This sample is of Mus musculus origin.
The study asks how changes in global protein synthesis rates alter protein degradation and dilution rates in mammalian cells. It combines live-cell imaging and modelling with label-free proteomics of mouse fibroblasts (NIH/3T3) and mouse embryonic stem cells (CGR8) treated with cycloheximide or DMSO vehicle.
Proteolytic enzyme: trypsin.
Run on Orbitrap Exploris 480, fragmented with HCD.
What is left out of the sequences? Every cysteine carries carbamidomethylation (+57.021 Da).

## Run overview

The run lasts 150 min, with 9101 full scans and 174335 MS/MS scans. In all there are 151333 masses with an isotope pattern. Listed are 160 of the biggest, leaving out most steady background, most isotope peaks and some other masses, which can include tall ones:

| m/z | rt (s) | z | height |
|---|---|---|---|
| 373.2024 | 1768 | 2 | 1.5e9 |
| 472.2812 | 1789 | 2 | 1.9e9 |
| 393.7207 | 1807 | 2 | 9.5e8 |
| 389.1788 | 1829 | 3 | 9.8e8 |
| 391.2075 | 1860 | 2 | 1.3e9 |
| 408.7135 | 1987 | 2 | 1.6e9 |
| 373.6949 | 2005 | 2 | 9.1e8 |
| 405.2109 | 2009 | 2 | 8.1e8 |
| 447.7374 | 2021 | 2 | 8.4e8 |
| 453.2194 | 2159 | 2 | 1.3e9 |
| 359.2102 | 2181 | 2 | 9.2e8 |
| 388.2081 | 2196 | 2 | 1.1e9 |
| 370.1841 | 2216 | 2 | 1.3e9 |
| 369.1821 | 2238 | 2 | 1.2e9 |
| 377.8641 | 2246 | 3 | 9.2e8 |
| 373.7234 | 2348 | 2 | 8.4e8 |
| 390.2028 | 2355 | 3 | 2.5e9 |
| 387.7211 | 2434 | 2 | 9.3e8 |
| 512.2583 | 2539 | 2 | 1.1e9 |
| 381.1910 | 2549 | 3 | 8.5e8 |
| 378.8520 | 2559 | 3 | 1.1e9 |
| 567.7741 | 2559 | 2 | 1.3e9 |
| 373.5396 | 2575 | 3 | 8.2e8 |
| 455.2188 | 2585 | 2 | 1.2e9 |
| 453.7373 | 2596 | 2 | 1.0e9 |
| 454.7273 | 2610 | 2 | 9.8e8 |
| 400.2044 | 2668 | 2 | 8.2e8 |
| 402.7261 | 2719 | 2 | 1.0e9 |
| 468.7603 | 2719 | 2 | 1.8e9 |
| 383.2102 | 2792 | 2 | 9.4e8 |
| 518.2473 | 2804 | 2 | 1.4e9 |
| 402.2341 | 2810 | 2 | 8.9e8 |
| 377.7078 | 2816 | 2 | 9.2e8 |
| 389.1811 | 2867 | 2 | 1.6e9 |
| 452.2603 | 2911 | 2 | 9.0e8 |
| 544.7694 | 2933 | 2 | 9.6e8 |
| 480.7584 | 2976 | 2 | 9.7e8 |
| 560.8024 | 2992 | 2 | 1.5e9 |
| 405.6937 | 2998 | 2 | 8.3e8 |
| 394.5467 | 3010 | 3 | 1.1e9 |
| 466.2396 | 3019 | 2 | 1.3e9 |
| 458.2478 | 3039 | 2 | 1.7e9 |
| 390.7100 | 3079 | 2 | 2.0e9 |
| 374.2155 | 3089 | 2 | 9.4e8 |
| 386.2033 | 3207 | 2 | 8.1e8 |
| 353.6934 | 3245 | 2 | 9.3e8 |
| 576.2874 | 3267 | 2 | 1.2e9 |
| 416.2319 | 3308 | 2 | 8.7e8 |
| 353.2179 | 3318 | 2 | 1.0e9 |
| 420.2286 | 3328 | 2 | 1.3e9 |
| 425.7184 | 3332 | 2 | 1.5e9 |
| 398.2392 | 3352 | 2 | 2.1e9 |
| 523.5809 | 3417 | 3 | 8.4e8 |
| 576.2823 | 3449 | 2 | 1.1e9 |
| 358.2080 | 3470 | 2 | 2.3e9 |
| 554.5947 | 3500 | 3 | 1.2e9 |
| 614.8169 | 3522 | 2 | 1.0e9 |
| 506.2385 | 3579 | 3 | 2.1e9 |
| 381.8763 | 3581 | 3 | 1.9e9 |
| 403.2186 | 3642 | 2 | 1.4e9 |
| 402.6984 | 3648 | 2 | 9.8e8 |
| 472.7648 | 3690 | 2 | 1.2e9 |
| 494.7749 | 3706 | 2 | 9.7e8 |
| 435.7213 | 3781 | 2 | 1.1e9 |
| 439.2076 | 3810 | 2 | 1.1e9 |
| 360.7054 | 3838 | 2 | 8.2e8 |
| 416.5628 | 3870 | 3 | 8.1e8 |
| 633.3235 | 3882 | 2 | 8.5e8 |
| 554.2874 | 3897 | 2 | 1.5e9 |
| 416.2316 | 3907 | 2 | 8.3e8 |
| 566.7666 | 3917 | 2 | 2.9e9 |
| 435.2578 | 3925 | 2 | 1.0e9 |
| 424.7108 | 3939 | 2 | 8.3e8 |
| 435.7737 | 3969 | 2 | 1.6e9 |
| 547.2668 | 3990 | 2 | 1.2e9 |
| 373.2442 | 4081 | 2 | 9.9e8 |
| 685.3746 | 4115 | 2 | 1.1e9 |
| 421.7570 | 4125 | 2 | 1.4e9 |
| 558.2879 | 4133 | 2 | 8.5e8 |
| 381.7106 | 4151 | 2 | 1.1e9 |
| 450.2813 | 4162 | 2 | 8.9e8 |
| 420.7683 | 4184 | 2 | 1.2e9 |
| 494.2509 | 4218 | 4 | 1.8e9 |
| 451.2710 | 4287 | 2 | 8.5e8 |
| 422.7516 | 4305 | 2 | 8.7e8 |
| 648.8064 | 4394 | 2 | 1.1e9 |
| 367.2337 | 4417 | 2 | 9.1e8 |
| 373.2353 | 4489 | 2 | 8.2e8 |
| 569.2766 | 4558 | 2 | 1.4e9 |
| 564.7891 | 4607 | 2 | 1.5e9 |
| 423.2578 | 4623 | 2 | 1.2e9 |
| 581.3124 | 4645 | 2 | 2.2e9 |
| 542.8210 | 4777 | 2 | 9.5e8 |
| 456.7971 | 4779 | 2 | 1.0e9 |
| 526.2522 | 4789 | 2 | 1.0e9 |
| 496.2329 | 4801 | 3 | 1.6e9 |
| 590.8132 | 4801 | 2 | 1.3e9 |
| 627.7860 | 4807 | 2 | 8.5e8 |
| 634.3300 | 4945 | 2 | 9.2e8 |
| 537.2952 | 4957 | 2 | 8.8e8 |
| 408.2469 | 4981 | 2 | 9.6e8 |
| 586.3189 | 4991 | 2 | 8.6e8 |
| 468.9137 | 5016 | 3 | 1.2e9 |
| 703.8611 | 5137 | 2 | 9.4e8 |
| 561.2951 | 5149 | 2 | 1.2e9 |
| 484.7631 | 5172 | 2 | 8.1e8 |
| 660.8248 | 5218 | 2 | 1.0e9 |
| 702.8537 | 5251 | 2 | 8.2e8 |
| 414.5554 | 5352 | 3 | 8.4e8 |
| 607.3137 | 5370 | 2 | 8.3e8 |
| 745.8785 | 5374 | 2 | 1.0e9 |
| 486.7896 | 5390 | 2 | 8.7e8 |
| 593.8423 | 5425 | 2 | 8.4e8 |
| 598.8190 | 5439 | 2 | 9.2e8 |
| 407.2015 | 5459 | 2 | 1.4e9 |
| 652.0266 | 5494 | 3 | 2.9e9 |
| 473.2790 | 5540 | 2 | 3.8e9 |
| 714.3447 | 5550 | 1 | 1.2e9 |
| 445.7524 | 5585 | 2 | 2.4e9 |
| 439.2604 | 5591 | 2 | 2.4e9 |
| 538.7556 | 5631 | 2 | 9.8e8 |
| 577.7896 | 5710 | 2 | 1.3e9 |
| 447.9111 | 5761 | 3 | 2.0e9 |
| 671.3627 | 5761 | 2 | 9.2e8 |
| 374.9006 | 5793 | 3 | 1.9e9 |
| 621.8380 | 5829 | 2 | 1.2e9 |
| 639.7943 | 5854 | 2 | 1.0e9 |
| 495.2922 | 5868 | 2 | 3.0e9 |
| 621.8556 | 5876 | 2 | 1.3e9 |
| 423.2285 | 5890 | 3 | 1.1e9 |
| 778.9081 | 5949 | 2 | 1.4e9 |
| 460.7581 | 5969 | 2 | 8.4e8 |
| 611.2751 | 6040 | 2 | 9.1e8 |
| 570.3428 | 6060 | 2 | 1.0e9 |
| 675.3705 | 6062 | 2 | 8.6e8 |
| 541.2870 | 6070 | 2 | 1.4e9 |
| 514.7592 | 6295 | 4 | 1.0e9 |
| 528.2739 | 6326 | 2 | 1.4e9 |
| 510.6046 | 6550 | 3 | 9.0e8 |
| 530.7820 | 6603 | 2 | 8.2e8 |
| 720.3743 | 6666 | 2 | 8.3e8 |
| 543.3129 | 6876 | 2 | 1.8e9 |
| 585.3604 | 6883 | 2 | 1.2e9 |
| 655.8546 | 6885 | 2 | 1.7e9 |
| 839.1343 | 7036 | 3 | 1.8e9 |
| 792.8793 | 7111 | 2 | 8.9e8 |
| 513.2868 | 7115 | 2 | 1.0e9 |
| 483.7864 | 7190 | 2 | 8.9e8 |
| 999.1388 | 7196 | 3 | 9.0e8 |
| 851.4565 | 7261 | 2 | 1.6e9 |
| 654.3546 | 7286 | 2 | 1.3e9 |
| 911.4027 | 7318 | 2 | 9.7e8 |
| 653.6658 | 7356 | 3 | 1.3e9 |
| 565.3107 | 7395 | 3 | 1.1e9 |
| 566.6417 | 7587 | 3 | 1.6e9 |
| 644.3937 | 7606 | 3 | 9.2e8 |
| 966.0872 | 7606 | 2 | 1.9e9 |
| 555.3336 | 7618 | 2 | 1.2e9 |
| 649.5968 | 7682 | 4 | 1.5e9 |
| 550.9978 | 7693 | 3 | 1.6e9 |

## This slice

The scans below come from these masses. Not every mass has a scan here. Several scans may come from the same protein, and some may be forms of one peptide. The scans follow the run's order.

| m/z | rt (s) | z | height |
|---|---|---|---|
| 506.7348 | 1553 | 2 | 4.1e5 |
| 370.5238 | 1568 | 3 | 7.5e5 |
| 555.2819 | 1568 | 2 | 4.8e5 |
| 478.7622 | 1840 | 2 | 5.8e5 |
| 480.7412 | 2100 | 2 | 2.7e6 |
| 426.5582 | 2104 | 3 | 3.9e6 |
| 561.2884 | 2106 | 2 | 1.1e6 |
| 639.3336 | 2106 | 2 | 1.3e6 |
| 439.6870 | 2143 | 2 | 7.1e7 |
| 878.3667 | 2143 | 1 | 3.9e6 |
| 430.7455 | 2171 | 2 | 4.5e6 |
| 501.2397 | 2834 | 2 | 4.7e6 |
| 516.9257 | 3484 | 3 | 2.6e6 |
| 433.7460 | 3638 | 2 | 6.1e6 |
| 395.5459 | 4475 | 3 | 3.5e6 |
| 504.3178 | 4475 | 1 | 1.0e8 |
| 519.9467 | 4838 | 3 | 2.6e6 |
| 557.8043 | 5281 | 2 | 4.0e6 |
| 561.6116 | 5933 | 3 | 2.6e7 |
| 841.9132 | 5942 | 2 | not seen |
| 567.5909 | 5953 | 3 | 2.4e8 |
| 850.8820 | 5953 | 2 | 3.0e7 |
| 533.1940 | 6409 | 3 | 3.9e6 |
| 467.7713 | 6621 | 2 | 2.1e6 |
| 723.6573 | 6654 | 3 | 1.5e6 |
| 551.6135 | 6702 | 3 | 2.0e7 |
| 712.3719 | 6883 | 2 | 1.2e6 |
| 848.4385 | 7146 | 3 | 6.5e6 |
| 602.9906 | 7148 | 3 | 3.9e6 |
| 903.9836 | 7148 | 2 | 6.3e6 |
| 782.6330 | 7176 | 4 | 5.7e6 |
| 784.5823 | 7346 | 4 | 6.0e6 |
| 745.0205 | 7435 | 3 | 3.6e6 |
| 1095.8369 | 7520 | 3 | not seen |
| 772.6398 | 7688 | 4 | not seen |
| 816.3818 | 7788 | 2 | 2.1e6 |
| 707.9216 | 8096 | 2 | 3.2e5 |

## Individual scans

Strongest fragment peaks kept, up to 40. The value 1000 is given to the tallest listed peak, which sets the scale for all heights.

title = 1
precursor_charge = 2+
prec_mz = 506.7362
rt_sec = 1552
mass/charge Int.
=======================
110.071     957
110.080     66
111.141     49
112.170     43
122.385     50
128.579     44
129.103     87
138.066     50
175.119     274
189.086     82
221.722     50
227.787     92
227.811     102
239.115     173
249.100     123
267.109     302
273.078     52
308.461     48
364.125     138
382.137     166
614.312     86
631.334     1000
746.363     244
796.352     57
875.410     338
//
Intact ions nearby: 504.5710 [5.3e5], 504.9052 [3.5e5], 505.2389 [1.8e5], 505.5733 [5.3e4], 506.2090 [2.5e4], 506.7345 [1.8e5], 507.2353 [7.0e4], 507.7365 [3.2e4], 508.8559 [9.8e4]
Matched peaks: 175.119 -> y(1) | 631.334 -> y(5) | 746.363 -> y(6) | 875.410 -> y(7) | 267.109 -> b(2) | 382.137 -> b(3) | 614.312 -> y(5)-NH3 | 249.100 -> b(2)-H2O | 364.125 -> b(3)-H2O | 239.115 -> a(2) | 110.071 -> imm(H)
Best match: HEDPCAKR, 98%

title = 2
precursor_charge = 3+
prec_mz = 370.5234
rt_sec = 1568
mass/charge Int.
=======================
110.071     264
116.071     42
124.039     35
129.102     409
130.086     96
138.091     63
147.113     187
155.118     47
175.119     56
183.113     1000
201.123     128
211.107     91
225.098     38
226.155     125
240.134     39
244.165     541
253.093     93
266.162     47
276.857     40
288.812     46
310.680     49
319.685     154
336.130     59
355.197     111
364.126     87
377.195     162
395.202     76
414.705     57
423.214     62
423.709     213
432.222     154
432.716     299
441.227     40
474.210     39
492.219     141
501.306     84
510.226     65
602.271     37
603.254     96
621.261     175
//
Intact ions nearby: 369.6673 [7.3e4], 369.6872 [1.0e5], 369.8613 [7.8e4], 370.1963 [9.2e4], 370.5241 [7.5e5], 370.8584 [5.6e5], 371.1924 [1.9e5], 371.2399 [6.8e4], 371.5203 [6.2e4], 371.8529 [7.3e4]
Matched peaks: 147.113 -> y(1) | 244.165 -> y(2) | 501.306 -> y(4) | 319.685 -> y(5)²⁺ | 377.195 -> y(6)²⁺ | 441.227 -> y(7)²⁺ | 129.102 -> y(1)-H2O | 130.086 -> y(1)-NH3 | 226.155 -> y(2)-H2O | 355.197 -> y(3)-H2O | 310.680 -> y(5)-H2O²⁺ | 432.222 -> y(7)-H2O²⁺ | 432.716 -> y(7)-NH3²⁺ | 211.107 -> b(2)-H2O | 201.123 -> a(2) | 225.098 -> internal DH-CO | 253.093 -> internal DH | 266.162 -> internal HK | 395.202 -> internal HKE | 510.226 -> internal DHKE | 110.071 -> imm(H)
Best match: EVQDHKEPK, 99%

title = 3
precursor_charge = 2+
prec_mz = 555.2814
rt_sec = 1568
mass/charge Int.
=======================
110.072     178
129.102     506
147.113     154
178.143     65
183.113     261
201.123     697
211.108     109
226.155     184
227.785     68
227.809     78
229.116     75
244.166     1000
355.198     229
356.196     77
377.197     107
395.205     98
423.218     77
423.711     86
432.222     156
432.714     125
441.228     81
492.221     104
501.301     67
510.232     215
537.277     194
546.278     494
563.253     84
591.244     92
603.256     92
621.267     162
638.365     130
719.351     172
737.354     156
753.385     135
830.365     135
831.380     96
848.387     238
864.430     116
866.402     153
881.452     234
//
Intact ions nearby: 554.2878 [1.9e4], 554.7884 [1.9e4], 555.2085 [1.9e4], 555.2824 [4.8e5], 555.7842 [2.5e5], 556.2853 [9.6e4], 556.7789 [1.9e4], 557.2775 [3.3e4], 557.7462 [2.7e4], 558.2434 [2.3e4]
Same neutral mass as scan 2, in a different charge state and at about the same time. The peaks in common include that scan's y(1), y(2), y(4), y(6)²⁺ and y(7)²⁺.
Matched peaks: 147.113 -> y(1) | 244.166 -> y(2) | 501.301 -> y(4) | 638.365 -> y(5) | 753.385 -> y(6) | 377.197 -> y(6)²⁺ | 881.452 -> y(7) | 441.228 -> y(7)²⁺ | 229.116 -> b(2) | 737.354 -> b(6) | 866.402 -> b(7) | 129.102 -> y(1)-H2O | 226.155 -> y(2)-H2O | 355.198 -> y(3)-H2O | 864.430 -> y(7)-NH3 | 432.222 -> y(7)-H2O²⁺ | 432.714 -> y(7)-NH3²⁺ | 211.108 -> b(2)-H2O | 591.244 -> b(5)-H2O | 719.351 -> b(6)-H2O | 848.387 -> b(7)-H2O | 201.123 -> a(2) | 546.278 -> p-H2O²⁺ | 395.205 -> internal HKE | 510.232 -> internal DHKE | 110.072 -> imm(H)
Best match: EVQDHKEPK, 99%

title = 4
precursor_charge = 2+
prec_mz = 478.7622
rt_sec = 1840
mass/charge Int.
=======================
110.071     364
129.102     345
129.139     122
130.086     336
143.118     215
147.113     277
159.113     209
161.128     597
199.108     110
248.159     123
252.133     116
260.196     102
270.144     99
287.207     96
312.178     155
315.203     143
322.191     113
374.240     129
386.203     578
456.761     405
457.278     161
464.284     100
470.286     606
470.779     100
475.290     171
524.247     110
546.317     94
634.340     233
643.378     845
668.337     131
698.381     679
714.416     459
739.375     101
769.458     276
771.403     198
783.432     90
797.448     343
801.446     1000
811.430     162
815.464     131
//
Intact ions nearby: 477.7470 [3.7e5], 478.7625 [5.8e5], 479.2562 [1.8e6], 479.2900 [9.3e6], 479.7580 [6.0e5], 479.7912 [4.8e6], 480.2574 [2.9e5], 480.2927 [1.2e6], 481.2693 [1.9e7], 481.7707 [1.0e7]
Matched peaks: 147.113 -> y(1) | 668.337 -> b(6) | 739.375 -> b(7) | 129.102 -> y(1)-H2O | 130.086 -> y(1)-NH3
Best match: RVEPGEAAK, 80%; other, 20%

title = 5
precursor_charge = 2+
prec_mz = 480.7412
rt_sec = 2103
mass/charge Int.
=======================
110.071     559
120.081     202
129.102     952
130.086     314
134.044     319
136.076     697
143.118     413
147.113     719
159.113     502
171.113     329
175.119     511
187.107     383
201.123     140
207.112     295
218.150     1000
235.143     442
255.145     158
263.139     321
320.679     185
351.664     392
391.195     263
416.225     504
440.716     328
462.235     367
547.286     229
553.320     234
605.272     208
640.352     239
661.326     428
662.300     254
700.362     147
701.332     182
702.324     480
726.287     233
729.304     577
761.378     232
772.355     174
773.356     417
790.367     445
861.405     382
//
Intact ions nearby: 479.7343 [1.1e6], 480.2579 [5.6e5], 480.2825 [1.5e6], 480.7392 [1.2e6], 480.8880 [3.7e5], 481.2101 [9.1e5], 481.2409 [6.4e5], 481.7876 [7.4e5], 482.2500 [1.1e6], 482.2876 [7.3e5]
Matched peaks: 175.119 -> y(1) | 391.195 -> y(3) | 547.286 -> y(5) | 661.326 -> y(6) | 790.367 -> y(7) | 861.405 -> y(8) | 171.113 -> b(2) | 772.355 -> y(7)-H2O | 143.118 -> a(2)
Best match: VAENGVSER, 99%

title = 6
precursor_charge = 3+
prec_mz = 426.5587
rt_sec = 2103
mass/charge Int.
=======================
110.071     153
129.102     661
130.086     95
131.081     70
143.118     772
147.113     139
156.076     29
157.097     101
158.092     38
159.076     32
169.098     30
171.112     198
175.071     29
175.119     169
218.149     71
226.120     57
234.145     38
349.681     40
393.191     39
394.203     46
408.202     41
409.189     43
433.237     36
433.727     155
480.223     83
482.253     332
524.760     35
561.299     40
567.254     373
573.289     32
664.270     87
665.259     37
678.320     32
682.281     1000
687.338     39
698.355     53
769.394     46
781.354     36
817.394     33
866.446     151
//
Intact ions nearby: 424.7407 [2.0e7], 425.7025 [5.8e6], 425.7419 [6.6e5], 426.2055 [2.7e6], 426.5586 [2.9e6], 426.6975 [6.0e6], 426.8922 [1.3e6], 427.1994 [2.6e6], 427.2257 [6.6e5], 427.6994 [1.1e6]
Matched peaks: 147.113 -> y(1) | 218.149 -> y(2) | 433.237 -> y(5) | 561.299 -> y(6) | 698.355 -> y(7) | 349.681 -> y(7)²⁺ | 769.394 -> y(8) | 866.446 -> y(9) | 433.727 -> y(9)²⁺ | 482.253 -> y(10)²⁺ | 157.097 -> b(2) | 130.086 -> y(1)-NH3 | 226.120 -> b(3)-H2O | 129.102 -> a(2) | 110.071 -> imm(H)
Best match: GVSAPPAHQASGAK, 99%
Probably mixed in: AVDSSSMR, charge 2, m/z 426.70; its peaks: 171.112 -> b(2) | 175.119 -> y(1) | 393.191 -> y(3) | 480.223 -> y(4) | 567.254 -> y(5) | 682.281 -> y(6) | 781.354 -> y(7)

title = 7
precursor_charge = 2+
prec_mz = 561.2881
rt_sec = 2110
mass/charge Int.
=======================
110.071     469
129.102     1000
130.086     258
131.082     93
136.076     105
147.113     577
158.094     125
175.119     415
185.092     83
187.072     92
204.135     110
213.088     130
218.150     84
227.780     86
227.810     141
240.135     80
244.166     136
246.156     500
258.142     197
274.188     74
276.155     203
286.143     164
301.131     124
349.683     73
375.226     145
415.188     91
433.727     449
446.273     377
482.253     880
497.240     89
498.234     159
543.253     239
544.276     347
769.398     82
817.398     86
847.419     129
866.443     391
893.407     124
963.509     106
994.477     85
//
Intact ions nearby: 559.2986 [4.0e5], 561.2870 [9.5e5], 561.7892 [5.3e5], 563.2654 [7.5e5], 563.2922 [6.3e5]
Relative to scan 6, this peptide measures about 156.09 Da lighter. The peaks in common include scan 6's y(1), y(2), y(7)²⁺, y(8), y(9), y(9)²⁺ and y(10)²⁺.
Matched peaks: 147.113 -> y(1) | 218.150 -> y(2) | 349.683 -> y(7)²⁺ | 769.398 -> y(8) | 866.443 -> y(9) | 433.727 -> y(9)²⁺ | 963.509 -> y(10) | 482.253 -> y(10)²⁺ | 847.419 -> b(9) | 129.102 -> y(1)-H2O | 130.086 -> y(1)-NH3 | 258.142 -> y(3)-NH3 | 544.276 -> y(6)-NH3 | 131.082 -> a(2) | 110.071 -> imm(H)
Best match: SAPPAHQASGAK, 99%

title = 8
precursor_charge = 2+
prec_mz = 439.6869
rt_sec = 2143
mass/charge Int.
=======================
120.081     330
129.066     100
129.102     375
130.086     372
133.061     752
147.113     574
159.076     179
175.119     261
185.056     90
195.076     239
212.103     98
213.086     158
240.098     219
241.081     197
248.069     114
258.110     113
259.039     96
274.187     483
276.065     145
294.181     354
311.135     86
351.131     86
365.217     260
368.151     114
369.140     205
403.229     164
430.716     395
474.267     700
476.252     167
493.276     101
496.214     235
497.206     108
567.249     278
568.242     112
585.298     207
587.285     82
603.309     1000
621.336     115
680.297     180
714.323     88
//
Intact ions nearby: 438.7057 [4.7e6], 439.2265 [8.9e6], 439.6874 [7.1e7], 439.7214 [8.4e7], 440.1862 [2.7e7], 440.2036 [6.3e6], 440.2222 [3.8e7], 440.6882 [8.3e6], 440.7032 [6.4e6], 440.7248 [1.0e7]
Matched peaks: 175.119 -> y(1) | 274.187 -> y(2) | 403.229 -> y(3) | 474.267 -> y(4) | 603.309 -> y(5) | 276.065 -> b(2) | 585.298 -> y(5)-H2O | 248.069 -> a(2)
Best match: DCEAEVR, 99%

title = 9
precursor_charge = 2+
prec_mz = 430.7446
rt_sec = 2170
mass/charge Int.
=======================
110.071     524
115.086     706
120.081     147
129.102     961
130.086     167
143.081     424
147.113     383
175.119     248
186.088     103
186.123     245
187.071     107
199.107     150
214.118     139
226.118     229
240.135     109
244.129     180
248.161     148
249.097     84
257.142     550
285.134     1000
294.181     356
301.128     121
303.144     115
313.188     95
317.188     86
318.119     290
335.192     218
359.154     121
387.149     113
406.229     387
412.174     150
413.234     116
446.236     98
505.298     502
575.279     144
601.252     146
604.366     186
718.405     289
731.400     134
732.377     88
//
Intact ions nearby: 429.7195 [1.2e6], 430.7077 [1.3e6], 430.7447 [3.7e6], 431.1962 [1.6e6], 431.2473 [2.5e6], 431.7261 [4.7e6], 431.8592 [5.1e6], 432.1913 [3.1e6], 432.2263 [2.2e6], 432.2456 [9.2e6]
Matched peaks: 147.113 -> y(1) | 248.161 -> y(2) | 335.192 -> y(3) | 406.229 -> y(4) | 505.298 -> y(5) | 604.366 -> y(6) | 718.405 -> y(7) | 143.081 -> b(2) | 129.102 -> y(1)-H2O | 130.086 -> y(1)-NH3 | 115.086 -> a(2) | 313.188 -> internal NVV
Best match: AANVVASTK, 99%

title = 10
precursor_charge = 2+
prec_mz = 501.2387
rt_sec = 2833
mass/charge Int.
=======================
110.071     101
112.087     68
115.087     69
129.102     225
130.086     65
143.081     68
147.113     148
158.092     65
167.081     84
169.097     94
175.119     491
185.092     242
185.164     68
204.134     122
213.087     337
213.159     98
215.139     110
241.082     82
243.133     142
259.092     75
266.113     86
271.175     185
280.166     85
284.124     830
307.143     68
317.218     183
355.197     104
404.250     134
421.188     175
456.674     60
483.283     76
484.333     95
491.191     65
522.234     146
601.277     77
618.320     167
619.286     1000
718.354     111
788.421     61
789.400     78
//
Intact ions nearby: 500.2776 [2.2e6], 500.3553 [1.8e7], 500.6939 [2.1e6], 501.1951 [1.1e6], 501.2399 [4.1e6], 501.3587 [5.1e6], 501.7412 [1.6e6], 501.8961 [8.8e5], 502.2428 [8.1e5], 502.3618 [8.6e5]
Matched peaks: 147.113 -> y(1) | 307.143 -> y(2) | 421.188 -> y(4) | 522.234 -> y(5) | 619.286 -> y(6) | 718.354 -> y(7) | 213.087 -> b(2) | 284.124 -> b(3) | 129.102 -> y(1)-H2O | 130.086 -> y(1)-NH3 | 601.277 -> y(6)-H2O | 266.113 -> b(3)-H2O | 185.092 -> a(2) | 169.097 -> internal PA | 355.197 -> internal VPTG
Best match: DPAVPTGGCK, 99%

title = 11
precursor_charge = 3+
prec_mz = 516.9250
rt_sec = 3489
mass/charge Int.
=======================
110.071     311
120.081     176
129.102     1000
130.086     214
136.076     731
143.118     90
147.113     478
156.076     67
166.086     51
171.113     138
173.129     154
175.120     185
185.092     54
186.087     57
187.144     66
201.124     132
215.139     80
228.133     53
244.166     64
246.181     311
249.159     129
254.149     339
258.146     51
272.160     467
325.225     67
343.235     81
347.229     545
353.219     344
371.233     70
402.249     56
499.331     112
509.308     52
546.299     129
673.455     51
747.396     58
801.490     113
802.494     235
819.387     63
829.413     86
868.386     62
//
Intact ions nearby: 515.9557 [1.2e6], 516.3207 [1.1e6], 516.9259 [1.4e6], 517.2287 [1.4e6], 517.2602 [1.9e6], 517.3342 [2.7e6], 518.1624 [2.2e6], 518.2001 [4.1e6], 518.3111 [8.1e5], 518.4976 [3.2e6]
Matched peaks: 175.120 -> y(1) | 402.249 -> y(4) | 546.299 -> y(6) | 829.413 -> y(9) | 201.124 -> b(2) | 173.129 -> a(2) | 120.081 -> imm(F)
Best match: VTFKDEPGEGSGVAR, 90%

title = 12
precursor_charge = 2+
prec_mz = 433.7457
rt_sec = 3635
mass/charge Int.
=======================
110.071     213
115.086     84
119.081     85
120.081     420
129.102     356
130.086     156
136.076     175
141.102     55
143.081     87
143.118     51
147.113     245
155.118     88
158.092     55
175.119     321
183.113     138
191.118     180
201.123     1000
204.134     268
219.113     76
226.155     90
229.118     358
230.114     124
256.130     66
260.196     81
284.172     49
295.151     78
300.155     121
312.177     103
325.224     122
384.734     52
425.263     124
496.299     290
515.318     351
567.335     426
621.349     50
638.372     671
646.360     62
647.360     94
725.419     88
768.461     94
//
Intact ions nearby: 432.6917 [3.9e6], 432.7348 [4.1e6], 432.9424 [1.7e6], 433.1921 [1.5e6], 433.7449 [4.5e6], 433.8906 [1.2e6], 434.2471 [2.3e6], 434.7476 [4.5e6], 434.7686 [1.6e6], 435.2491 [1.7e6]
Matched peaks: 175.119 -> y(1) | 312.177 -> y(2) | 425.263 -> y(3) | 496.299 -> y(4) | 567.335 -> y(5) | 284.172 -> y(5)²⁺ | 638.372 -> y(6) | 229.118 -> b(2) | 300.155 -> b(3) | 158.092 -> y(1)-NH3 | 295.151 -> y(2)-NH3 | 621.349 -> y(6)-NH3 | 201.123 -> a(2) | 115.086 -> internal AA-CO | 143.081 -> internal AA | 110.071 -> imm(H)
Best match: DLAAAIHR, 99%

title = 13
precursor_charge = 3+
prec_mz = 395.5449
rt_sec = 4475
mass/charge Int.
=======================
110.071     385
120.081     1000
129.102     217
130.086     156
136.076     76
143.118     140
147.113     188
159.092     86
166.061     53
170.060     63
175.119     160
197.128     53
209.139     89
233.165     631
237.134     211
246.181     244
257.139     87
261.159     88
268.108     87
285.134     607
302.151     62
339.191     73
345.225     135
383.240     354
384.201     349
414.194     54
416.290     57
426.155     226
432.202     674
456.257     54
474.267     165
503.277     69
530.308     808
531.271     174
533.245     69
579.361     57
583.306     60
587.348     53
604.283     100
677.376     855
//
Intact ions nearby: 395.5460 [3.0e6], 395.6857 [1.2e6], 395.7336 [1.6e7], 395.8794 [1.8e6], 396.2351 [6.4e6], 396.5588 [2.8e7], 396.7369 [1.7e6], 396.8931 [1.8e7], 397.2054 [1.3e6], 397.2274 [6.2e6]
Matched peaks: 147.113 -> y(1) | 246.181 -> y(2) | 416.290 -> y(4) | 426.155 -> b(3) | 129.102 -> y(1)-H2O | 130.086 -> y(1)-NH3 | 302.151 -> internal PFG | 110.071 -> imm(H) | 120.081 -> imm(F)
Best match: CQHVPFGIVK, 90%

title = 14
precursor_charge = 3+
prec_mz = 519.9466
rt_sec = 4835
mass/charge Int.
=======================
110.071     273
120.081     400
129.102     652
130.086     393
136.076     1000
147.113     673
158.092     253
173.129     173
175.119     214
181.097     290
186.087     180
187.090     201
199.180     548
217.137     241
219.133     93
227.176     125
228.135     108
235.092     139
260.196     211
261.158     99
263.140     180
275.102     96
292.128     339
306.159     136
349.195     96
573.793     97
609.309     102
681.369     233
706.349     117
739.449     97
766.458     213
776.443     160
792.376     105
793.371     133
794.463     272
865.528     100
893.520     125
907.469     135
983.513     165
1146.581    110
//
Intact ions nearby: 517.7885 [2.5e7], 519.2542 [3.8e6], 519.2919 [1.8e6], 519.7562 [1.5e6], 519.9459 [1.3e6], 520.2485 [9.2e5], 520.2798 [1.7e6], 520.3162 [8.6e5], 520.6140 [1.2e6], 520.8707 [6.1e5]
Matched peaks: 147.113 -> y(1) | 260.196 -> y(2) | 739.449 -> y(6) | 983.513 -> y(8) | 1146.581 -> y(9) | 573.793 -> y(9)²⁺ | 609.309 -> y(10)²⁺ | 227.176 -> b(2) | 129.102 -> y(1)-H2O | 130.086 -> y(1)-NH3 | 199.180 -> a(2) | 158.092 -> internal NA-CO | 186.087 -> internal NA | 228.135 -> internal LN | 110.071 -> imm(H) | 136.076 -> imm(Y)
Best match: LLNAYDEHQTLLK, 99%

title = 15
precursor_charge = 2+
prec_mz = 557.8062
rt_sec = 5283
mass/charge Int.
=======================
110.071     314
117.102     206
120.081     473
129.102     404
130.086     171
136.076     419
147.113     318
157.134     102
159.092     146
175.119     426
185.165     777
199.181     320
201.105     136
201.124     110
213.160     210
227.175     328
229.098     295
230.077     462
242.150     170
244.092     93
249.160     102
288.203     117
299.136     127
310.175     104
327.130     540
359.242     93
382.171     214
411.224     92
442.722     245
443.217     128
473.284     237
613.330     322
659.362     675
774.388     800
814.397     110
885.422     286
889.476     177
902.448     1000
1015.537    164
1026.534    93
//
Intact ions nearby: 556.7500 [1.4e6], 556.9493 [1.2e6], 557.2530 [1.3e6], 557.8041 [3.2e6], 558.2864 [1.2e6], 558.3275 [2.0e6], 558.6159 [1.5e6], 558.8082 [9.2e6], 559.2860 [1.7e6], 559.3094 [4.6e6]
Matched peaks: 175.119 -> y(1) | 288.203 -> y(2) | 359.242 -> y(3) | 473.284 -> y(4) | 659.362 -> y(5) | 774.388 -> y(6) | 902.448 -> y(7) | 1015.537 -> y(8) | 213.160 -> b(2) | 885.422 -> y(7)-NH3 | 442.722 -> y(7)-H2O²⁺ | 443.217 -> y(7)-NH3²⁺ | 185.165 -> a(2) | 242.150 -> internal LQ | 244.092 -> internal QD | 159.092 -> imm(W)
Best match: VLQDWNALR, 99%

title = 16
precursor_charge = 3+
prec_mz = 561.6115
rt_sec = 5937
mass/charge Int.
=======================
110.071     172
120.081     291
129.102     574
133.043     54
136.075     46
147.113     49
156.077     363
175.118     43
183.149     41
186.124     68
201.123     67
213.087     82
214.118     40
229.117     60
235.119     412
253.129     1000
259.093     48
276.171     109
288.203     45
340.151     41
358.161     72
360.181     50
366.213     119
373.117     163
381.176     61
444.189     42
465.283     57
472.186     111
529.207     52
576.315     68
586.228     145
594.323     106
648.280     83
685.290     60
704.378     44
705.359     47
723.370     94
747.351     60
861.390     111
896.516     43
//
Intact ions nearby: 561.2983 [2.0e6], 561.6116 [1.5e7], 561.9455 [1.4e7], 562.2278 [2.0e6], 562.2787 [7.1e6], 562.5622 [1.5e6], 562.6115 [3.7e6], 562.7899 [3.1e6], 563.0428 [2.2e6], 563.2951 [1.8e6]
Matched peaks: 156.077 -> y(1) | 253.129 -> y(2) | 366.213 -> y(3) | 465.283 -> y(4) | 594.323 -> y(5) | 723.370 -> y(6) | 276.171 -> b(2) | 648.280 -> b(5) | 747.351 -> b(6) | 861.390 -> b(7) | 235.119 -> y(2)-H2O | 576.315 -> y(5)-H2O | 705.359 -> y(6)-H2O | 186.124 -> internal VN-CO | 201.123 -> internal VE-CO | 213.087 -> internal PD | 214.118 -> internal VN | 229.117 -> internal VE | 259.093 -> internal EE | 340.151 -> internal VEE-H2O | 358.161 -> internal VEE | 373.117 -> internal PDC | 472.186 -> internal PDCV | 586.228 -> internal PDCVN | 110.071 -> imm(H) | 120.081 -> imm(F) | 133.043 -> imm(C(cam))
Best match: FKPDCVNVEEVLPH, 99%

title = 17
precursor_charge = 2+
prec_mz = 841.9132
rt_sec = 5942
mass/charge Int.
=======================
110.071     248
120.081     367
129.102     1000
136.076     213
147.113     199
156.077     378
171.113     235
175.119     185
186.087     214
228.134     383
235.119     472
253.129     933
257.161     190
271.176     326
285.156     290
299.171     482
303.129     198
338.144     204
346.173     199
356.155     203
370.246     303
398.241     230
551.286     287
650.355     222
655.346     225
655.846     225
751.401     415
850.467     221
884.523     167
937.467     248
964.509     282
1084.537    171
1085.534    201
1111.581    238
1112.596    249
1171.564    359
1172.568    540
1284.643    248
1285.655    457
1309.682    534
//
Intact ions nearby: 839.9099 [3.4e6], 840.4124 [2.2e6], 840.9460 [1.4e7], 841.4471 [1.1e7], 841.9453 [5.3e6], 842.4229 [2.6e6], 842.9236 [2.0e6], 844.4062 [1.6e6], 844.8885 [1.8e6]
Matched peaks: 156.077 -> y(1) | 253.129 -> y(2) | 235.119 -> y(2)-H2O | 110.071 -> imm(H) | 120.081 -> imm(F)
Best match: FKPDCVNVEEVLPH, 50%; other, 50%

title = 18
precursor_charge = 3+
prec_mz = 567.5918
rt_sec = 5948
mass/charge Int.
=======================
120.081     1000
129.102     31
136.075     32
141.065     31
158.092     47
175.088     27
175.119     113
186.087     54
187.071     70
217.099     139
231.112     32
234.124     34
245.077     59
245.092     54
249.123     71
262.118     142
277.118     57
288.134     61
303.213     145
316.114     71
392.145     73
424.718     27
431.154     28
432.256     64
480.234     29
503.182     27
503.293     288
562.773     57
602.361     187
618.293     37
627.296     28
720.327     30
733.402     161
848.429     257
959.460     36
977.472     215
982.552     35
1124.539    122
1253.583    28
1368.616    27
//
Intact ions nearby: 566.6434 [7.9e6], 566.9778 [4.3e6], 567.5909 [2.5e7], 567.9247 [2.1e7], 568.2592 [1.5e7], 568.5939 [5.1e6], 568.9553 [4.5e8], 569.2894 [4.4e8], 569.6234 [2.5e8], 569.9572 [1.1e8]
Matched peaks: 175.119 -> y(1) | 303.213 -> y(2) | 432.256 -> y(3) | 503.293 -> y(4) | 602.361 -> y(5) | 733.402 -> y(6) | 848.429 -> y(7) | 424.718 -> y(7)²⁺ | 977.472 -> y(8) | 1124.539 -> y(9) | 562.773 -> y(9)²⁺ | 1253.583 -> y(10) | 627.296 -> y(10)²⁺ | 1368.616 -> y(11) | 720.327 -> y(12)²⁺ | 262.118 -> b(2) | 158.092 -> y(1)-NH3 | 959.460 -> y(8)-H2O | 480.234 -> y(8)-H2O²⁺ | 618.293 -> y(10)-H2O²⁺ | 245.092 -> b(2)-NH3 | 431.154 -> b(4)-NH3 | 234.124 -> a(2) | 186.087 -> internal NA | 187.071 -> internal AD | 245.077 -> internal DE | 249.123 -> internal EF-CO | 277.118 -> internal EF | 316.114 -> internal ADE | 392.145 -> internal DEF | 120.081 -> imm(F)
Best match: FNADEFEDMVAEKR, 99%

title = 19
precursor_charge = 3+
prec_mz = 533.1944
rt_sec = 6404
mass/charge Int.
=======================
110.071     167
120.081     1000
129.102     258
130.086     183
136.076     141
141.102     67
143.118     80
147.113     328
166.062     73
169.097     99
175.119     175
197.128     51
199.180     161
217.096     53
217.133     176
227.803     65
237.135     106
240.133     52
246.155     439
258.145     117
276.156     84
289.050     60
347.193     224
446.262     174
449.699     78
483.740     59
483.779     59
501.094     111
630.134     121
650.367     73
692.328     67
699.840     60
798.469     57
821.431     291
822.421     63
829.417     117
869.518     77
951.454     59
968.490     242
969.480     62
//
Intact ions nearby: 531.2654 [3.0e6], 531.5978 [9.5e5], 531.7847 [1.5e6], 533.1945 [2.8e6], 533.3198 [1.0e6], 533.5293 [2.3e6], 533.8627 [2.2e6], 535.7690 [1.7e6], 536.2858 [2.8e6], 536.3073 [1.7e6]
Matched peaks: 147.113 -> y(1) | 276.156 -> y(2) | 347.193 -> y(3) | 446.262 -> y(4) | 692.328 -> y(6) | 501.094 -> b(4) | 630.134 -> b(5) | 129.102 -> y(1)-H2O | 130.086 -> y(1)-NH3 | 258.145 -> y(2)-H2O | 120.081 -> imm(F)
Best match: FNADEFEDMVAEK plus an iron(III) ion in place of three protons (+52.911 Da), site not determined, 90%

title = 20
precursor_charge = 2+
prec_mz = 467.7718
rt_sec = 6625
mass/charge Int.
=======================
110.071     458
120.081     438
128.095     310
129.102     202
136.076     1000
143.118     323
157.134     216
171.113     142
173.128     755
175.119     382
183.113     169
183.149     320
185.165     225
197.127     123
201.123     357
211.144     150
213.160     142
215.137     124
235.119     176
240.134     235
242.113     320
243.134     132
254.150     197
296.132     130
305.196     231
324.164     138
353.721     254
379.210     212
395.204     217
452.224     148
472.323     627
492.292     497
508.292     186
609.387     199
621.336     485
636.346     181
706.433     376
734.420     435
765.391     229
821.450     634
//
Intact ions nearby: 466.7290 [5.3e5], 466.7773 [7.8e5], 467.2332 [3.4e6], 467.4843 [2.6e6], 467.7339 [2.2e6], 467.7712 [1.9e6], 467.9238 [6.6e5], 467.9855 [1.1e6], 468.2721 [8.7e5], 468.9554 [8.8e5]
Matched peaks: 175.119 -> y(1) | 379.210 -> y(3) | 492.292 -> y(4) | 621.336 -> y(5) | 734.420 -> y(6) | 821.450 -> y(7) | 201.123 -> b(2) | 183.113 -> b(2)-H2O | 173.128 -> a(2) | 120.081 -> imm(F)
Best match: LSLELFGR, 99%

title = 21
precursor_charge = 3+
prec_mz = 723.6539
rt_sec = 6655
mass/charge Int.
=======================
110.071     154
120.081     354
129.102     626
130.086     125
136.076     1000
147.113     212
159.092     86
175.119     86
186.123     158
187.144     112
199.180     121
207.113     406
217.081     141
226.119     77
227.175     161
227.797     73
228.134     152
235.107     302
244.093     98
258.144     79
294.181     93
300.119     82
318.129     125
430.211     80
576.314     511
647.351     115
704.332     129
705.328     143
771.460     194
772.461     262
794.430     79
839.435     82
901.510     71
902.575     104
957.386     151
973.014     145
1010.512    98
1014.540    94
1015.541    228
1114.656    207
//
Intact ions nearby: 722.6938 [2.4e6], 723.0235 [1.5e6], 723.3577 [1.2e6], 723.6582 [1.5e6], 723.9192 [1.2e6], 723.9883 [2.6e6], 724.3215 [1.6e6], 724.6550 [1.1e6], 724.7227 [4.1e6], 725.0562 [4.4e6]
Matched peaks: -
Best match: unknown

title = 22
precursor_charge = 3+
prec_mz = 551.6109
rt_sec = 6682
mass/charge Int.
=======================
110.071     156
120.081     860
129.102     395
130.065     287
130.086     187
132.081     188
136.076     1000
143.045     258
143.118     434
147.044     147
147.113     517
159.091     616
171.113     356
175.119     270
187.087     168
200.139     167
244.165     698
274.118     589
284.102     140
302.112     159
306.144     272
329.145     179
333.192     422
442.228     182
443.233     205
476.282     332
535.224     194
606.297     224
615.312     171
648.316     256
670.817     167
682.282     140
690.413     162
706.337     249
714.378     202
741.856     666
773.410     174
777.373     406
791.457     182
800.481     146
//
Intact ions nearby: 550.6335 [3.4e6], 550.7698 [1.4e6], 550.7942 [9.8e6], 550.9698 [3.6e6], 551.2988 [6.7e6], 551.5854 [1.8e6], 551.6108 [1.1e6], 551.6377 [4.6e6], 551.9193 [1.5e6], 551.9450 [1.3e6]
Matched peaks: -
Best match: none found

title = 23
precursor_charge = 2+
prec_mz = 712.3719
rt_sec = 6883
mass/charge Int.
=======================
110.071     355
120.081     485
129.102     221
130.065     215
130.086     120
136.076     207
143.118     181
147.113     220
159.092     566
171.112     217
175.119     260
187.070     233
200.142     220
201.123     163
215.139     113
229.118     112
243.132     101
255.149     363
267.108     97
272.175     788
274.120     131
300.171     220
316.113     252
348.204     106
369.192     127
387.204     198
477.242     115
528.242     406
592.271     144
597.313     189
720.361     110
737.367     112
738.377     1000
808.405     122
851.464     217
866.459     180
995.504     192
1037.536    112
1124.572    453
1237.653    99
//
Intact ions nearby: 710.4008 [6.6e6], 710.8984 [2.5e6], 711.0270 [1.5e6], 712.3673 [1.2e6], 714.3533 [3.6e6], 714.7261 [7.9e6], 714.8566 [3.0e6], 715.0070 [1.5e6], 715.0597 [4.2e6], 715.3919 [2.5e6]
Matched peaks: 147.113 -> y(1) | 528.242 -> y(4) | 738.377 -> y(6) | 851.464 -> y(7) | 1037.536 -> y(8) | 1124.572 -> y(9) | 1237.653 -> y(10) | 300.171 -> b(2) | 387.204 -> b(3) | 129.102 -> y(1)-H2O | 130.086 -> y(1)-NH3 | 720.361 -> y(6)-H2O | 369.192 -> b(3)-H2O | 272.175 -> a(2) | 201.123 -> internal LS | 267.108 -> internal HE | 274.120 -> internal SW | 348.204 -> internal PLH | 477.242 -> internal PLHE | 592.271 -> internal PLHED | 110.071 -> imm(H) | 159.092 -> imm(W)
Best match: WLSWLPLHEDK, 99%

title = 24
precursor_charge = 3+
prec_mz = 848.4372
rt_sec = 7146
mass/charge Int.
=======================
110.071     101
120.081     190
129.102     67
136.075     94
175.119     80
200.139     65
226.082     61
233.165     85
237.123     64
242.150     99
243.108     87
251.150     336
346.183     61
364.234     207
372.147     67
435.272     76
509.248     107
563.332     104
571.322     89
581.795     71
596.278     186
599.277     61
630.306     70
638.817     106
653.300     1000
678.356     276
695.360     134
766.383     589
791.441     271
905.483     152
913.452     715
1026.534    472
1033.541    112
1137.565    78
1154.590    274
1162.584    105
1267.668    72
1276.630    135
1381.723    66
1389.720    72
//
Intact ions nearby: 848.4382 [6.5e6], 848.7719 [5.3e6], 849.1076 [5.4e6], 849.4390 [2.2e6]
Matched peaks: 175.119 -> y(1) | 346.183 -> y(3) | 509.248 -> y(4) | 596.278 -> y(5) | 653.300 -> y(6) | 766.383 -> y(7) | 913.452 -> y(8) | 1026.534 -> y(9) | 1154.590 -> y(10) | 1267.668 -> y(11) | 1381.723 -> y(12) | 251.150 -> b(2) | 364.234 -> b(3) | 435.272 -> b(4) | 563.332 -> b(5) | 678.356 -> b(6) | 791.441 -> b(7) | 905.483 -> b(8) | 1033.541 -> b(9) | 1162.584 -> b(10) | 581.795 -> b(10)²⁺ | 1276.630 -> b(11) | 638.817 -> b(11)²⁺ | 1389.720 -> b(12) | 695.360 -> b(12)²⁺ | 1137.565 -> y(10)-NH3 | 630.306 -> b(11)-NH3²⁺ | 242.150 -> internal LQ | 243.108 -> internal NQ | 110.071 -> imm(H) | 120.081 -> imm(F) | 136.075 -> imm(Y)
Best match: LHIAQDINQENLQLFLGSYNGR, 99%

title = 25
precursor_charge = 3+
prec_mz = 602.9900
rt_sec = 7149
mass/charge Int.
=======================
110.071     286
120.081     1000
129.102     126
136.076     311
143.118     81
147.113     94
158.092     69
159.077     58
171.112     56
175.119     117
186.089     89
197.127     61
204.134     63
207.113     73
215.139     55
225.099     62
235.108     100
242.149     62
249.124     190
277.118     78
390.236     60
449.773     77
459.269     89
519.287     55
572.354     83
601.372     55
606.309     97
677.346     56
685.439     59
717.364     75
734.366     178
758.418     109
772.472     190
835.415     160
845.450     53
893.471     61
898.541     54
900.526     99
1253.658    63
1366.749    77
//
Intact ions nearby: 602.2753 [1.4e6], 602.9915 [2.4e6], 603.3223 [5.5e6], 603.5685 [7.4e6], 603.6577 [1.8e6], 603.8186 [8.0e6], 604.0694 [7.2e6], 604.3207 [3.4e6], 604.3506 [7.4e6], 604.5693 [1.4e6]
Matched peaks: 147.113 -> y(1) | 204.134 -> y(2) | 390.236 -> y(4) | 606.309 -> y(6) | 677.346 -> y(7) | 734.366 -> y(8) | 835.415 -> y(9) | 171.112 -> b(2) | 129.102 -> y(1)-H2O | 143.118 -> a(2) | 120.081 -> imm(F)
Best match: GLIQQFTAITGASESVGK, 99%
Probably mixed in: FENAFLSHVISQHQSLLGNIR, charge 4, m/z 603.32; its peaks: 175.119 -> y(1) | 277.118 -> b(2) | 459.269 -> y(4) | 572.354 -> y(5) | 685.439 -> y(6) | 900.526 -> y(8)

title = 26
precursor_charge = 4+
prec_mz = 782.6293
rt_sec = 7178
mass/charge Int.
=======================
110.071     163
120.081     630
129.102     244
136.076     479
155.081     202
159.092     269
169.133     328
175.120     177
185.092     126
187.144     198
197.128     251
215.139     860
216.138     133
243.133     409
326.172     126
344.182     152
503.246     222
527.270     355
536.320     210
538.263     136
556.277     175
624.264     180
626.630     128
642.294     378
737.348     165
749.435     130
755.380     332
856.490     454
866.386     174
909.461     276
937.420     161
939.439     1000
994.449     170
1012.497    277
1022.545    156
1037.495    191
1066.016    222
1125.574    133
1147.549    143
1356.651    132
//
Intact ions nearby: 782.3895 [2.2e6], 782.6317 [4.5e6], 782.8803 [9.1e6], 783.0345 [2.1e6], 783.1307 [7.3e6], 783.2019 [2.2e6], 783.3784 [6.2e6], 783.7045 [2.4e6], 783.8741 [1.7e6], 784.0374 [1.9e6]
Matched peaks: 175.120 -> y(1) | 527.270 -> y(4) | 642.294 -> y(5) | 755.380 -> y(6) | 1012.497 -> y(8) | 1125.574 -> y(9) | 1356.651 -> y(11) | 939.439 -> y(16)²⁺ | 626.630 -> y(16)³⁺ | 1037.495 -> y(18)²⁺ | 1066.016 -> y(19)²⁺ | 1147.549 -> y(20)²⁺ | 243.133 -> b(2) | 215.139 -> a(2) | 155.081 -> internal GP | 169.133 -> internal PV-CO | 197.128 -> internal PV | 326.172 -> internal VPE | 344.182 -> internal TLE | 110.071 -> imm(H) | 120.081 -> imm(F) | 136.076 -> imm(Y) | 159.092 -> imm(W)
Best match: EIFTTLEYGPVPESHACALAWLDTHNR, 90%
Probably mixed in: LHDEEIQELQAQIQEQHVQIDVDVSKPDLTAALR, charge 5, m/z 782.61; its peaks: 624.264 -> b(5) | 737.348 -> b(6) | 856.490 -> y(8) | 994.449 -> b(8)

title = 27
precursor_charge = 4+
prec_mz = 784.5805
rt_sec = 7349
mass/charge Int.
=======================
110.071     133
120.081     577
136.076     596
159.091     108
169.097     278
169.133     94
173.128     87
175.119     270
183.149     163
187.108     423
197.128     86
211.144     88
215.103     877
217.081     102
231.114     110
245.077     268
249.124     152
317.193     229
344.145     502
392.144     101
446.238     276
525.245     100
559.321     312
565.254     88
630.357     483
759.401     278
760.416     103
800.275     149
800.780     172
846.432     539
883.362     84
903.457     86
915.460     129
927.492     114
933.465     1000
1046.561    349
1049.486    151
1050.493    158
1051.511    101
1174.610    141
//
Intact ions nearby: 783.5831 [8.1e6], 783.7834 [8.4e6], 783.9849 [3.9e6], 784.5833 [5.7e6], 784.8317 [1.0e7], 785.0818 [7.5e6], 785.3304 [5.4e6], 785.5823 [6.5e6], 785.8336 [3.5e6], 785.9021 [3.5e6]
Matched peaks: 175.119 -> y(1) | 317.193 -> y(3) | 446.238 -> y(4) | 559.321 -> y(5) | 630.357 -> y(6) | 759.401 -> y(7) | 846.432 -> y(8) | 933.465 -> y(9) | 1174.610 -> y(11) | 215.103 -> b(2) | 344.145 -> b(3) | 915.460 -> y(9)-H2O | 187.108 -> a(2) | 183.149 -> internal PL-CO | 211.144 -> internal PL | 217.081 -> internal SE | 231.114 -> internal MV | 245.077 -> internal DE | 392.144 -> internal DEF | 565.254 -> internal PLCGH | 110.071 -> imm(H) | 120.081 -> imm(F) | 136.076 -> imm(Y)
Best match: VDEFPLCGHMVSDEYEQLSSEALEAAR + an iron(III) ion in place of three protons (+52.911 Da) (site open), 40%; other, 60%

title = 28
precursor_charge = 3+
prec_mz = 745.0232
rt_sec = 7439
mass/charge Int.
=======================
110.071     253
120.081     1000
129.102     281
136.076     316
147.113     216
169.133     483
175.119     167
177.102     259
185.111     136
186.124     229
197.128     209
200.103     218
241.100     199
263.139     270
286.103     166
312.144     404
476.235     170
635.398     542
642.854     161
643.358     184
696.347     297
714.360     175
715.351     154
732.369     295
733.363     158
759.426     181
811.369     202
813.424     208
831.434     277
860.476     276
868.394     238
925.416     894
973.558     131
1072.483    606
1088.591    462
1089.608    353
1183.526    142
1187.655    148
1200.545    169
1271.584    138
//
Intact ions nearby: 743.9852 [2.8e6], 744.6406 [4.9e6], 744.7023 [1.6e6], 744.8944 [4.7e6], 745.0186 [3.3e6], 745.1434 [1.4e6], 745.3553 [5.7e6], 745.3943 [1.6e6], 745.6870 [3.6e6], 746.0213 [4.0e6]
Matched peaks: 263.139 -> y(2) | 696.347 -> y(5) | 811.369 -> y(6) | 868.394 -> y(7) | 925.416 -> y(8) | 1072.483 -> y(9) | 1200.545 -> y(10) | 1271.584 -> y(11) | 200.103 -> b(2) | 732.369 -> b(8) | 831.434 -> b(9) | 1183.526 -> y(10)-NH3 | 714.360 -> b(8)-H2O | 813.424 -> b(9)-H2O | 120.081 -> imm(F) | 136.076 -> imm(Y)
Best match: QAAAYGLGVMAQFGGDNYRPF, 99%

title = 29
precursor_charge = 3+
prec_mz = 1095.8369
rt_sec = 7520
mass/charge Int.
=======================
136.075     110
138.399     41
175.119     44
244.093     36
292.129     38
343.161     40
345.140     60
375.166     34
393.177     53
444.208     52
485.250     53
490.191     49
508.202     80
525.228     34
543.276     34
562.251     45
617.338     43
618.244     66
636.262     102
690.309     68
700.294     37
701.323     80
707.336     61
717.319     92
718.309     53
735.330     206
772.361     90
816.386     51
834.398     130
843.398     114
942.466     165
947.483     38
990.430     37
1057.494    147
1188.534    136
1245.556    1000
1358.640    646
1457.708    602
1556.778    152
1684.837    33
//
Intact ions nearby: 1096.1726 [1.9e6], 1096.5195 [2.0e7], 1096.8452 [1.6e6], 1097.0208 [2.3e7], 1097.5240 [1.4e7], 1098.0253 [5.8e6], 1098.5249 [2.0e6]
Matched peaks: 617.338 -> y(5) | 990.430 -> b(9) | 444.208 -> y(7)-H2O²⁺ | 707.336 -> y(12)-NH3²⁺ | 772.361 -> y(13)-H2O²⁺
Best match: HGFETGDFVSFSEVQGMIQLNGCQPMEIK, 60%; other, 40%
Probably mixed in: AGYTDQVVIGMDVAASEFYR, charge 2, m/z 1096.52; its peaks: 175.119 -> y(1) | 292.129 -> b(3) | 393.177 -> b(4) | 485.250 -> y(3) | 508.202 -> b(5) | 636.262 -> b(6) | 701.323 -> y(5) | 735.330 -> b(7) | 834.398 -> b(8) | 843.398 -> y(7) | 942.466 -> y(8) | 947.483 -> b(9) | 1057.494 -> y(9) | 1188.534 -> y(10) | 1245.556 -> y(11) | 1358.640 -> y(12) | 1457.708 -> y(13) | 1556.778 -> y(14) | 1684.837 -> y(15)

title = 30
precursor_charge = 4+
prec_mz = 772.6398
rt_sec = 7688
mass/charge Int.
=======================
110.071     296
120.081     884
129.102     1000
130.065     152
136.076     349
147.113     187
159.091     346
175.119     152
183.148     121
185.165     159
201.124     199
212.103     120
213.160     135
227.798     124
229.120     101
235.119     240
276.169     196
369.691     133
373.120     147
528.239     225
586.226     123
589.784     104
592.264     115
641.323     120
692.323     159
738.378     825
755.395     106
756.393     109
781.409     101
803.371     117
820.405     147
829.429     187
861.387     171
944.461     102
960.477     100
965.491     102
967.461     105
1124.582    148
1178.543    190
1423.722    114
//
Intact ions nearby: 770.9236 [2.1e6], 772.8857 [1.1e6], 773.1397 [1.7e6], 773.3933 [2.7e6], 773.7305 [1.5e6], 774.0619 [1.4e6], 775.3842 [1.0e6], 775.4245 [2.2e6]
Compared with scan 23, the neutral mass is about 1663.80 Da heavier. Shared peaks include scan 23's y(1), y(4), y(6) and y(9).
Matched peaks: 147.113 -> y(1) | 528.239 -> y(4) | 641.323 -> y(5) | 738.378 -> y(6) | 369.691 -> y(6)²⁺ | 1124.582 -> y(9) | 1423.722 -> y(11) | 829.429 -> y(13)²⁺ | 276.169 -> b(2) | 861.387 -> b(7) | 960.477 -> b(8) | 129.102 -> y(1)-H2O | 185.165 -> internal VL-CO | 201.124 -> internal LS | 213.160 -> internal VL | 229.120 -> internal VE | 235.119 -> internal PH | 586.226 -> internal PDCVN | 110.071 -> imm(H) | 120.081 -> imm(F) | 159.091 -> imm(W)
Best match: FKPDCVNVEEVLPHWLSWLPLHEDK, 90%

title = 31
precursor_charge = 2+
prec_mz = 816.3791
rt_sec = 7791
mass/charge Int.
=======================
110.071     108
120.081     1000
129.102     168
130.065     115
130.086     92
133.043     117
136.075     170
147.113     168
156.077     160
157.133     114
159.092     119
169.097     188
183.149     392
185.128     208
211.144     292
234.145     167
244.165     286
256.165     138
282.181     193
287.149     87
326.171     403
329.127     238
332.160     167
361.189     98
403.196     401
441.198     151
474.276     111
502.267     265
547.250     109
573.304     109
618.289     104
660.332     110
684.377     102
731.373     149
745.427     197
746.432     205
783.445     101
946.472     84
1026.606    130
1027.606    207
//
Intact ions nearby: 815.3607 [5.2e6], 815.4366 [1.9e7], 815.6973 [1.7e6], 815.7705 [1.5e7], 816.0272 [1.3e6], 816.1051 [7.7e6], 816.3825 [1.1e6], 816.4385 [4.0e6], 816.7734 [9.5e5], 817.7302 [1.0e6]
Matched peaks: 156.077 -> y(1) | 287.149 -> a(2) | 110.071 -> imm(H) | 120.081 -> imm(F) | 133.043 -> imm(C(cam)) | 159.092 -> imm(W)
Best match: QWGLCIFDDIVEH, 25%; SISFRPFSAECDSK isolated at M+1, 10%; other, 65%

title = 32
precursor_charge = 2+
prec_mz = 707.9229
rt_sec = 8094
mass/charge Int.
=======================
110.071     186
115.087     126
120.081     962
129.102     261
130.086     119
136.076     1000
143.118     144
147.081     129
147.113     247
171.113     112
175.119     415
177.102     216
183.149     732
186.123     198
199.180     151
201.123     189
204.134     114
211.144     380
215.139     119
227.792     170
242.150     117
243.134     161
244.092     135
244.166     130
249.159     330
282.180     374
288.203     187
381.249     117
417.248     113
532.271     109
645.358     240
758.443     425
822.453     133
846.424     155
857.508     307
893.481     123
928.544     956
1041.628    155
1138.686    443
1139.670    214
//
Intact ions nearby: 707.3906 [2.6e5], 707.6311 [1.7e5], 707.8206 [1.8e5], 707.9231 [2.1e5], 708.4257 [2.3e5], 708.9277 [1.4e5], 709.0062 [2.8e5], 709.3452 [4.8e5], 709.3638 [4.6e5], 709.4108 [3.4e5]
Matched peaks: 175.119 -> y(1) | 288.203 -> y(2) | 417.248 -> y(3) | 532.271 -> y(4) | 645.358 -> y(5) | 758.443 -> y(6) | 857.508 -> y(7) | 928.544 -> y(8) | 1041.628 -> y(9) | 1138.686 -> y(10) | 249.159 -> a(2) | 143.118 -> internal AV-CO | 171.113 -> internal AV | 183.149 -> internal PI-CO | 211.144 -> internal PI | 215.139 -> internal EL-CO | 243.134 -> internal EL | 282.180 -> internal PIA | 381.249 -> internal PIAV | 136.076 -> imm(Y)
Best match: LYPIAVLIDELR, 99%

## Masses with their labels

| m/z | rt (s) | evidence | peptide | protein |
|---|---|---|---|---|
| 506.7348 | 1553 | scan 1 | HEDPCAKR | Ipo5 (or a close relative) |
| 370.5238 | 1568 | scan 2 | EVQDHKEPK | Ehmt1 |
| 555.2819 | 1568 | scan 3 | EVQDHKEPK | Ehmt1 |
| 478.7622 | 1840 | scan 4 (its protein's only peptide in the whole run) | RVEPGEAAK (uncertain) | UPF0690 protein C1orf52 homolog (Q9CWU4), if the peptide is right (rests on one peptide) |
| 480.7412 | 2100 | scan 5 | VAENGVSER | Ehmt1 |
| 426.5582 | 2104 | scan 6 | GVSAPPAHQASGAK | Snx18 |
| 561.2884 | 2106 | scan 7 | SAPPAHQASGAK | Snx18 |
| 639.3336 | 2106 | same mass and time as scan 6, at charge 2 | GVSAPPAHQASGAK | Snx18 |
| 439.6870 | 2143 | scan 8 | DCEAEVR | Ppp2r1a (or a close relative) |
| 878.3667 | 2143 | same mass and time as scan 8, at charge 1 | DCEAEVR | Ppp2r1a (or a close relative) |
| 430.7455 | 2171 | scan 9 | AANVVASTK | Hip1r |
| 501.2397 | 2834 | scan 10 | DPAVPTGGCK | Aldh16a1 |
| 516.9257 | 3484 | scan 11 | VTFKDEPGEGSGVAR | Ubr5 |
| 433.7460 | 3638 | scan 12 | DLAAAIHR | Rars2 |
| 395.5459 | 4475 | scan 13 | CQHVPFGIVK | Rars2 |
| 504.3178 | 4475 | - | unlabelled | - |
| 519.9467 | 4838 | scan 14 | LLNAYDEHQTLLK | Prpf39 |
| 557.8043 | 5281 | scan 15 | VLQDWNALR | Ubr5 |
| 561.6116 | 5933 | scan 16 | FKPDCVNVEEVLPH | Ipo5 |
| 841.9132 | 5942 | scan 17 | FKPDCVNVEEVLPH (only a guess) | Ipo5, if the peptide is right |
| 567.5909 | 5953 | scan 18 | FNADEFEDMVAEKR | Rpl10 |
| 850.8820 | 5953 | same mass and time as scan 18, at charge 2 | FNADEFEDMVAEKR | Rpl10 |
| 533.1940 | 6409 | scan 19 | FNADEFEDMVAEK with an iron(III) ion in place of three protons (+52.911 Da); the site is not settled | Rpl10 |
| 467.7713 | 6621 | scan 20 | LSLELFGR | Ubr5 |
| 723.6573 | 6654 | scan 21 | unlabelled | - |
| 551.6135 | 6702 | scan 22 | unlabelled | - |
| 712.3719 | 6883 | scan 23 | WLSWLPLHEDK | Ipo5 (or a close relative) |
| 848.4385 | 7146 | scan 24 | LHIAQDINQENLQLFLGSYNGR | Ndrg3 |
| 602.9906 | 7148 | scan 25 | GLIQQFTAITGASESVGK | Ubxn7 |
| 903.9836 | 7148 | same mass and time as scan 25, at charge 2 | GLIQQFTAITGASESVGK | Ubxn7 |
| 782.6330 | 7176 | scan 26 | EIFTTLEYGPVPESHACALAWLDTHNR | Aldh16a1 |
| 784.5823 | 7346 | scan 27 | VDEFPLCGHMVSDEYEQLSSEALEAAR plus an iron(III) ion in place of three protons (+52.911 Da), site not determined (only a guess) | Rpl10 (or a close relative), if the peptide is right |
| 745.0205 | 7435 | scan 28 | QAAAYGLGVMAQFGGDNYRPF | Ipo5 |
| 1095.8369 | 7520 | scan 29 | HGFETGDFVSFSEVQGMIQLNGCQPMEIK (uncertain) | Uba1, if the peptide is right |
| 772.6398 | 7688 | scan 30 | FKPDCVNVEEVLPHWLSWLPLHEDK | Ipo5 |
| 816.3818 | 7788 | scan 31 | QWGLCIFDDIVEH (only a guess) | Ipo5, if the peptide is right |
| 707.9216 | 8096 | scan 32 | LYPIAVLIDELR | Ppp2r1a (or a close relative) |

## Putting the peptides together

- Scans 1, 16, 23, 28 and 30: 5 peptides of Importin-5 (Ipo5, Q8BKC5). These scans cover residues 923-943, 982-1006 and 1053-1060 of its 1097 residues. 2 of the peptides could also come from a close relative. Scans 17 and 31 may belong here too.
- Scans 2, 3 and 5: 2 peptides of Histone-lysine N-methyltransferase EHMT1 (Ehmt1, Q5DW34). These scans cover residues 92-100 and 224-232 of its 1296 residues.
- Scans 6 and 7: 2 peptides of Sorting nexin (Snx18, Q8C788). These scans cover residues 198-211 of its 615 residues.
- Scans 8 and 32: 2 peptides of Serine/threonine-protein phosphatase 2A 65 kDa regulatory subunit A alpha isoform (Ppp2r1a, Q76MZ3). These scans cover residues 10-21 and 293-299 of its 589 residues. Each could also come from a close relative.
- Scans 10 and 26: 2 peptides of Aldehyde dehydrogenase family 16 member A1 (Aldh16a1, Q571I9). These scans cover residues 12-38 and 459-468 of its 802 residues.
- Scans 11, 15 and 20: 3 peptides of E3 ubiquitin-protein ligase UBR5 (Ubr5, Q80TP3). These scans cover residues 1326-1334, 2185-2192 and 2273-2287 of its 2792 residues.
- Scans 12 and 13: 2 peptides of Probable arginine--tRNA ligase, mitochondrial (Rars2, Q3U186). These scans cover residues 326-333 and 372-381 of its 578 residues.
- Scans 18 and 19: 2 peptides of Large ribosomal subunit protein uL16 (Rpl10, Q6ZWV3). These scans cover residues 176-189 of its 214 residues. Scan 27 may belong here too.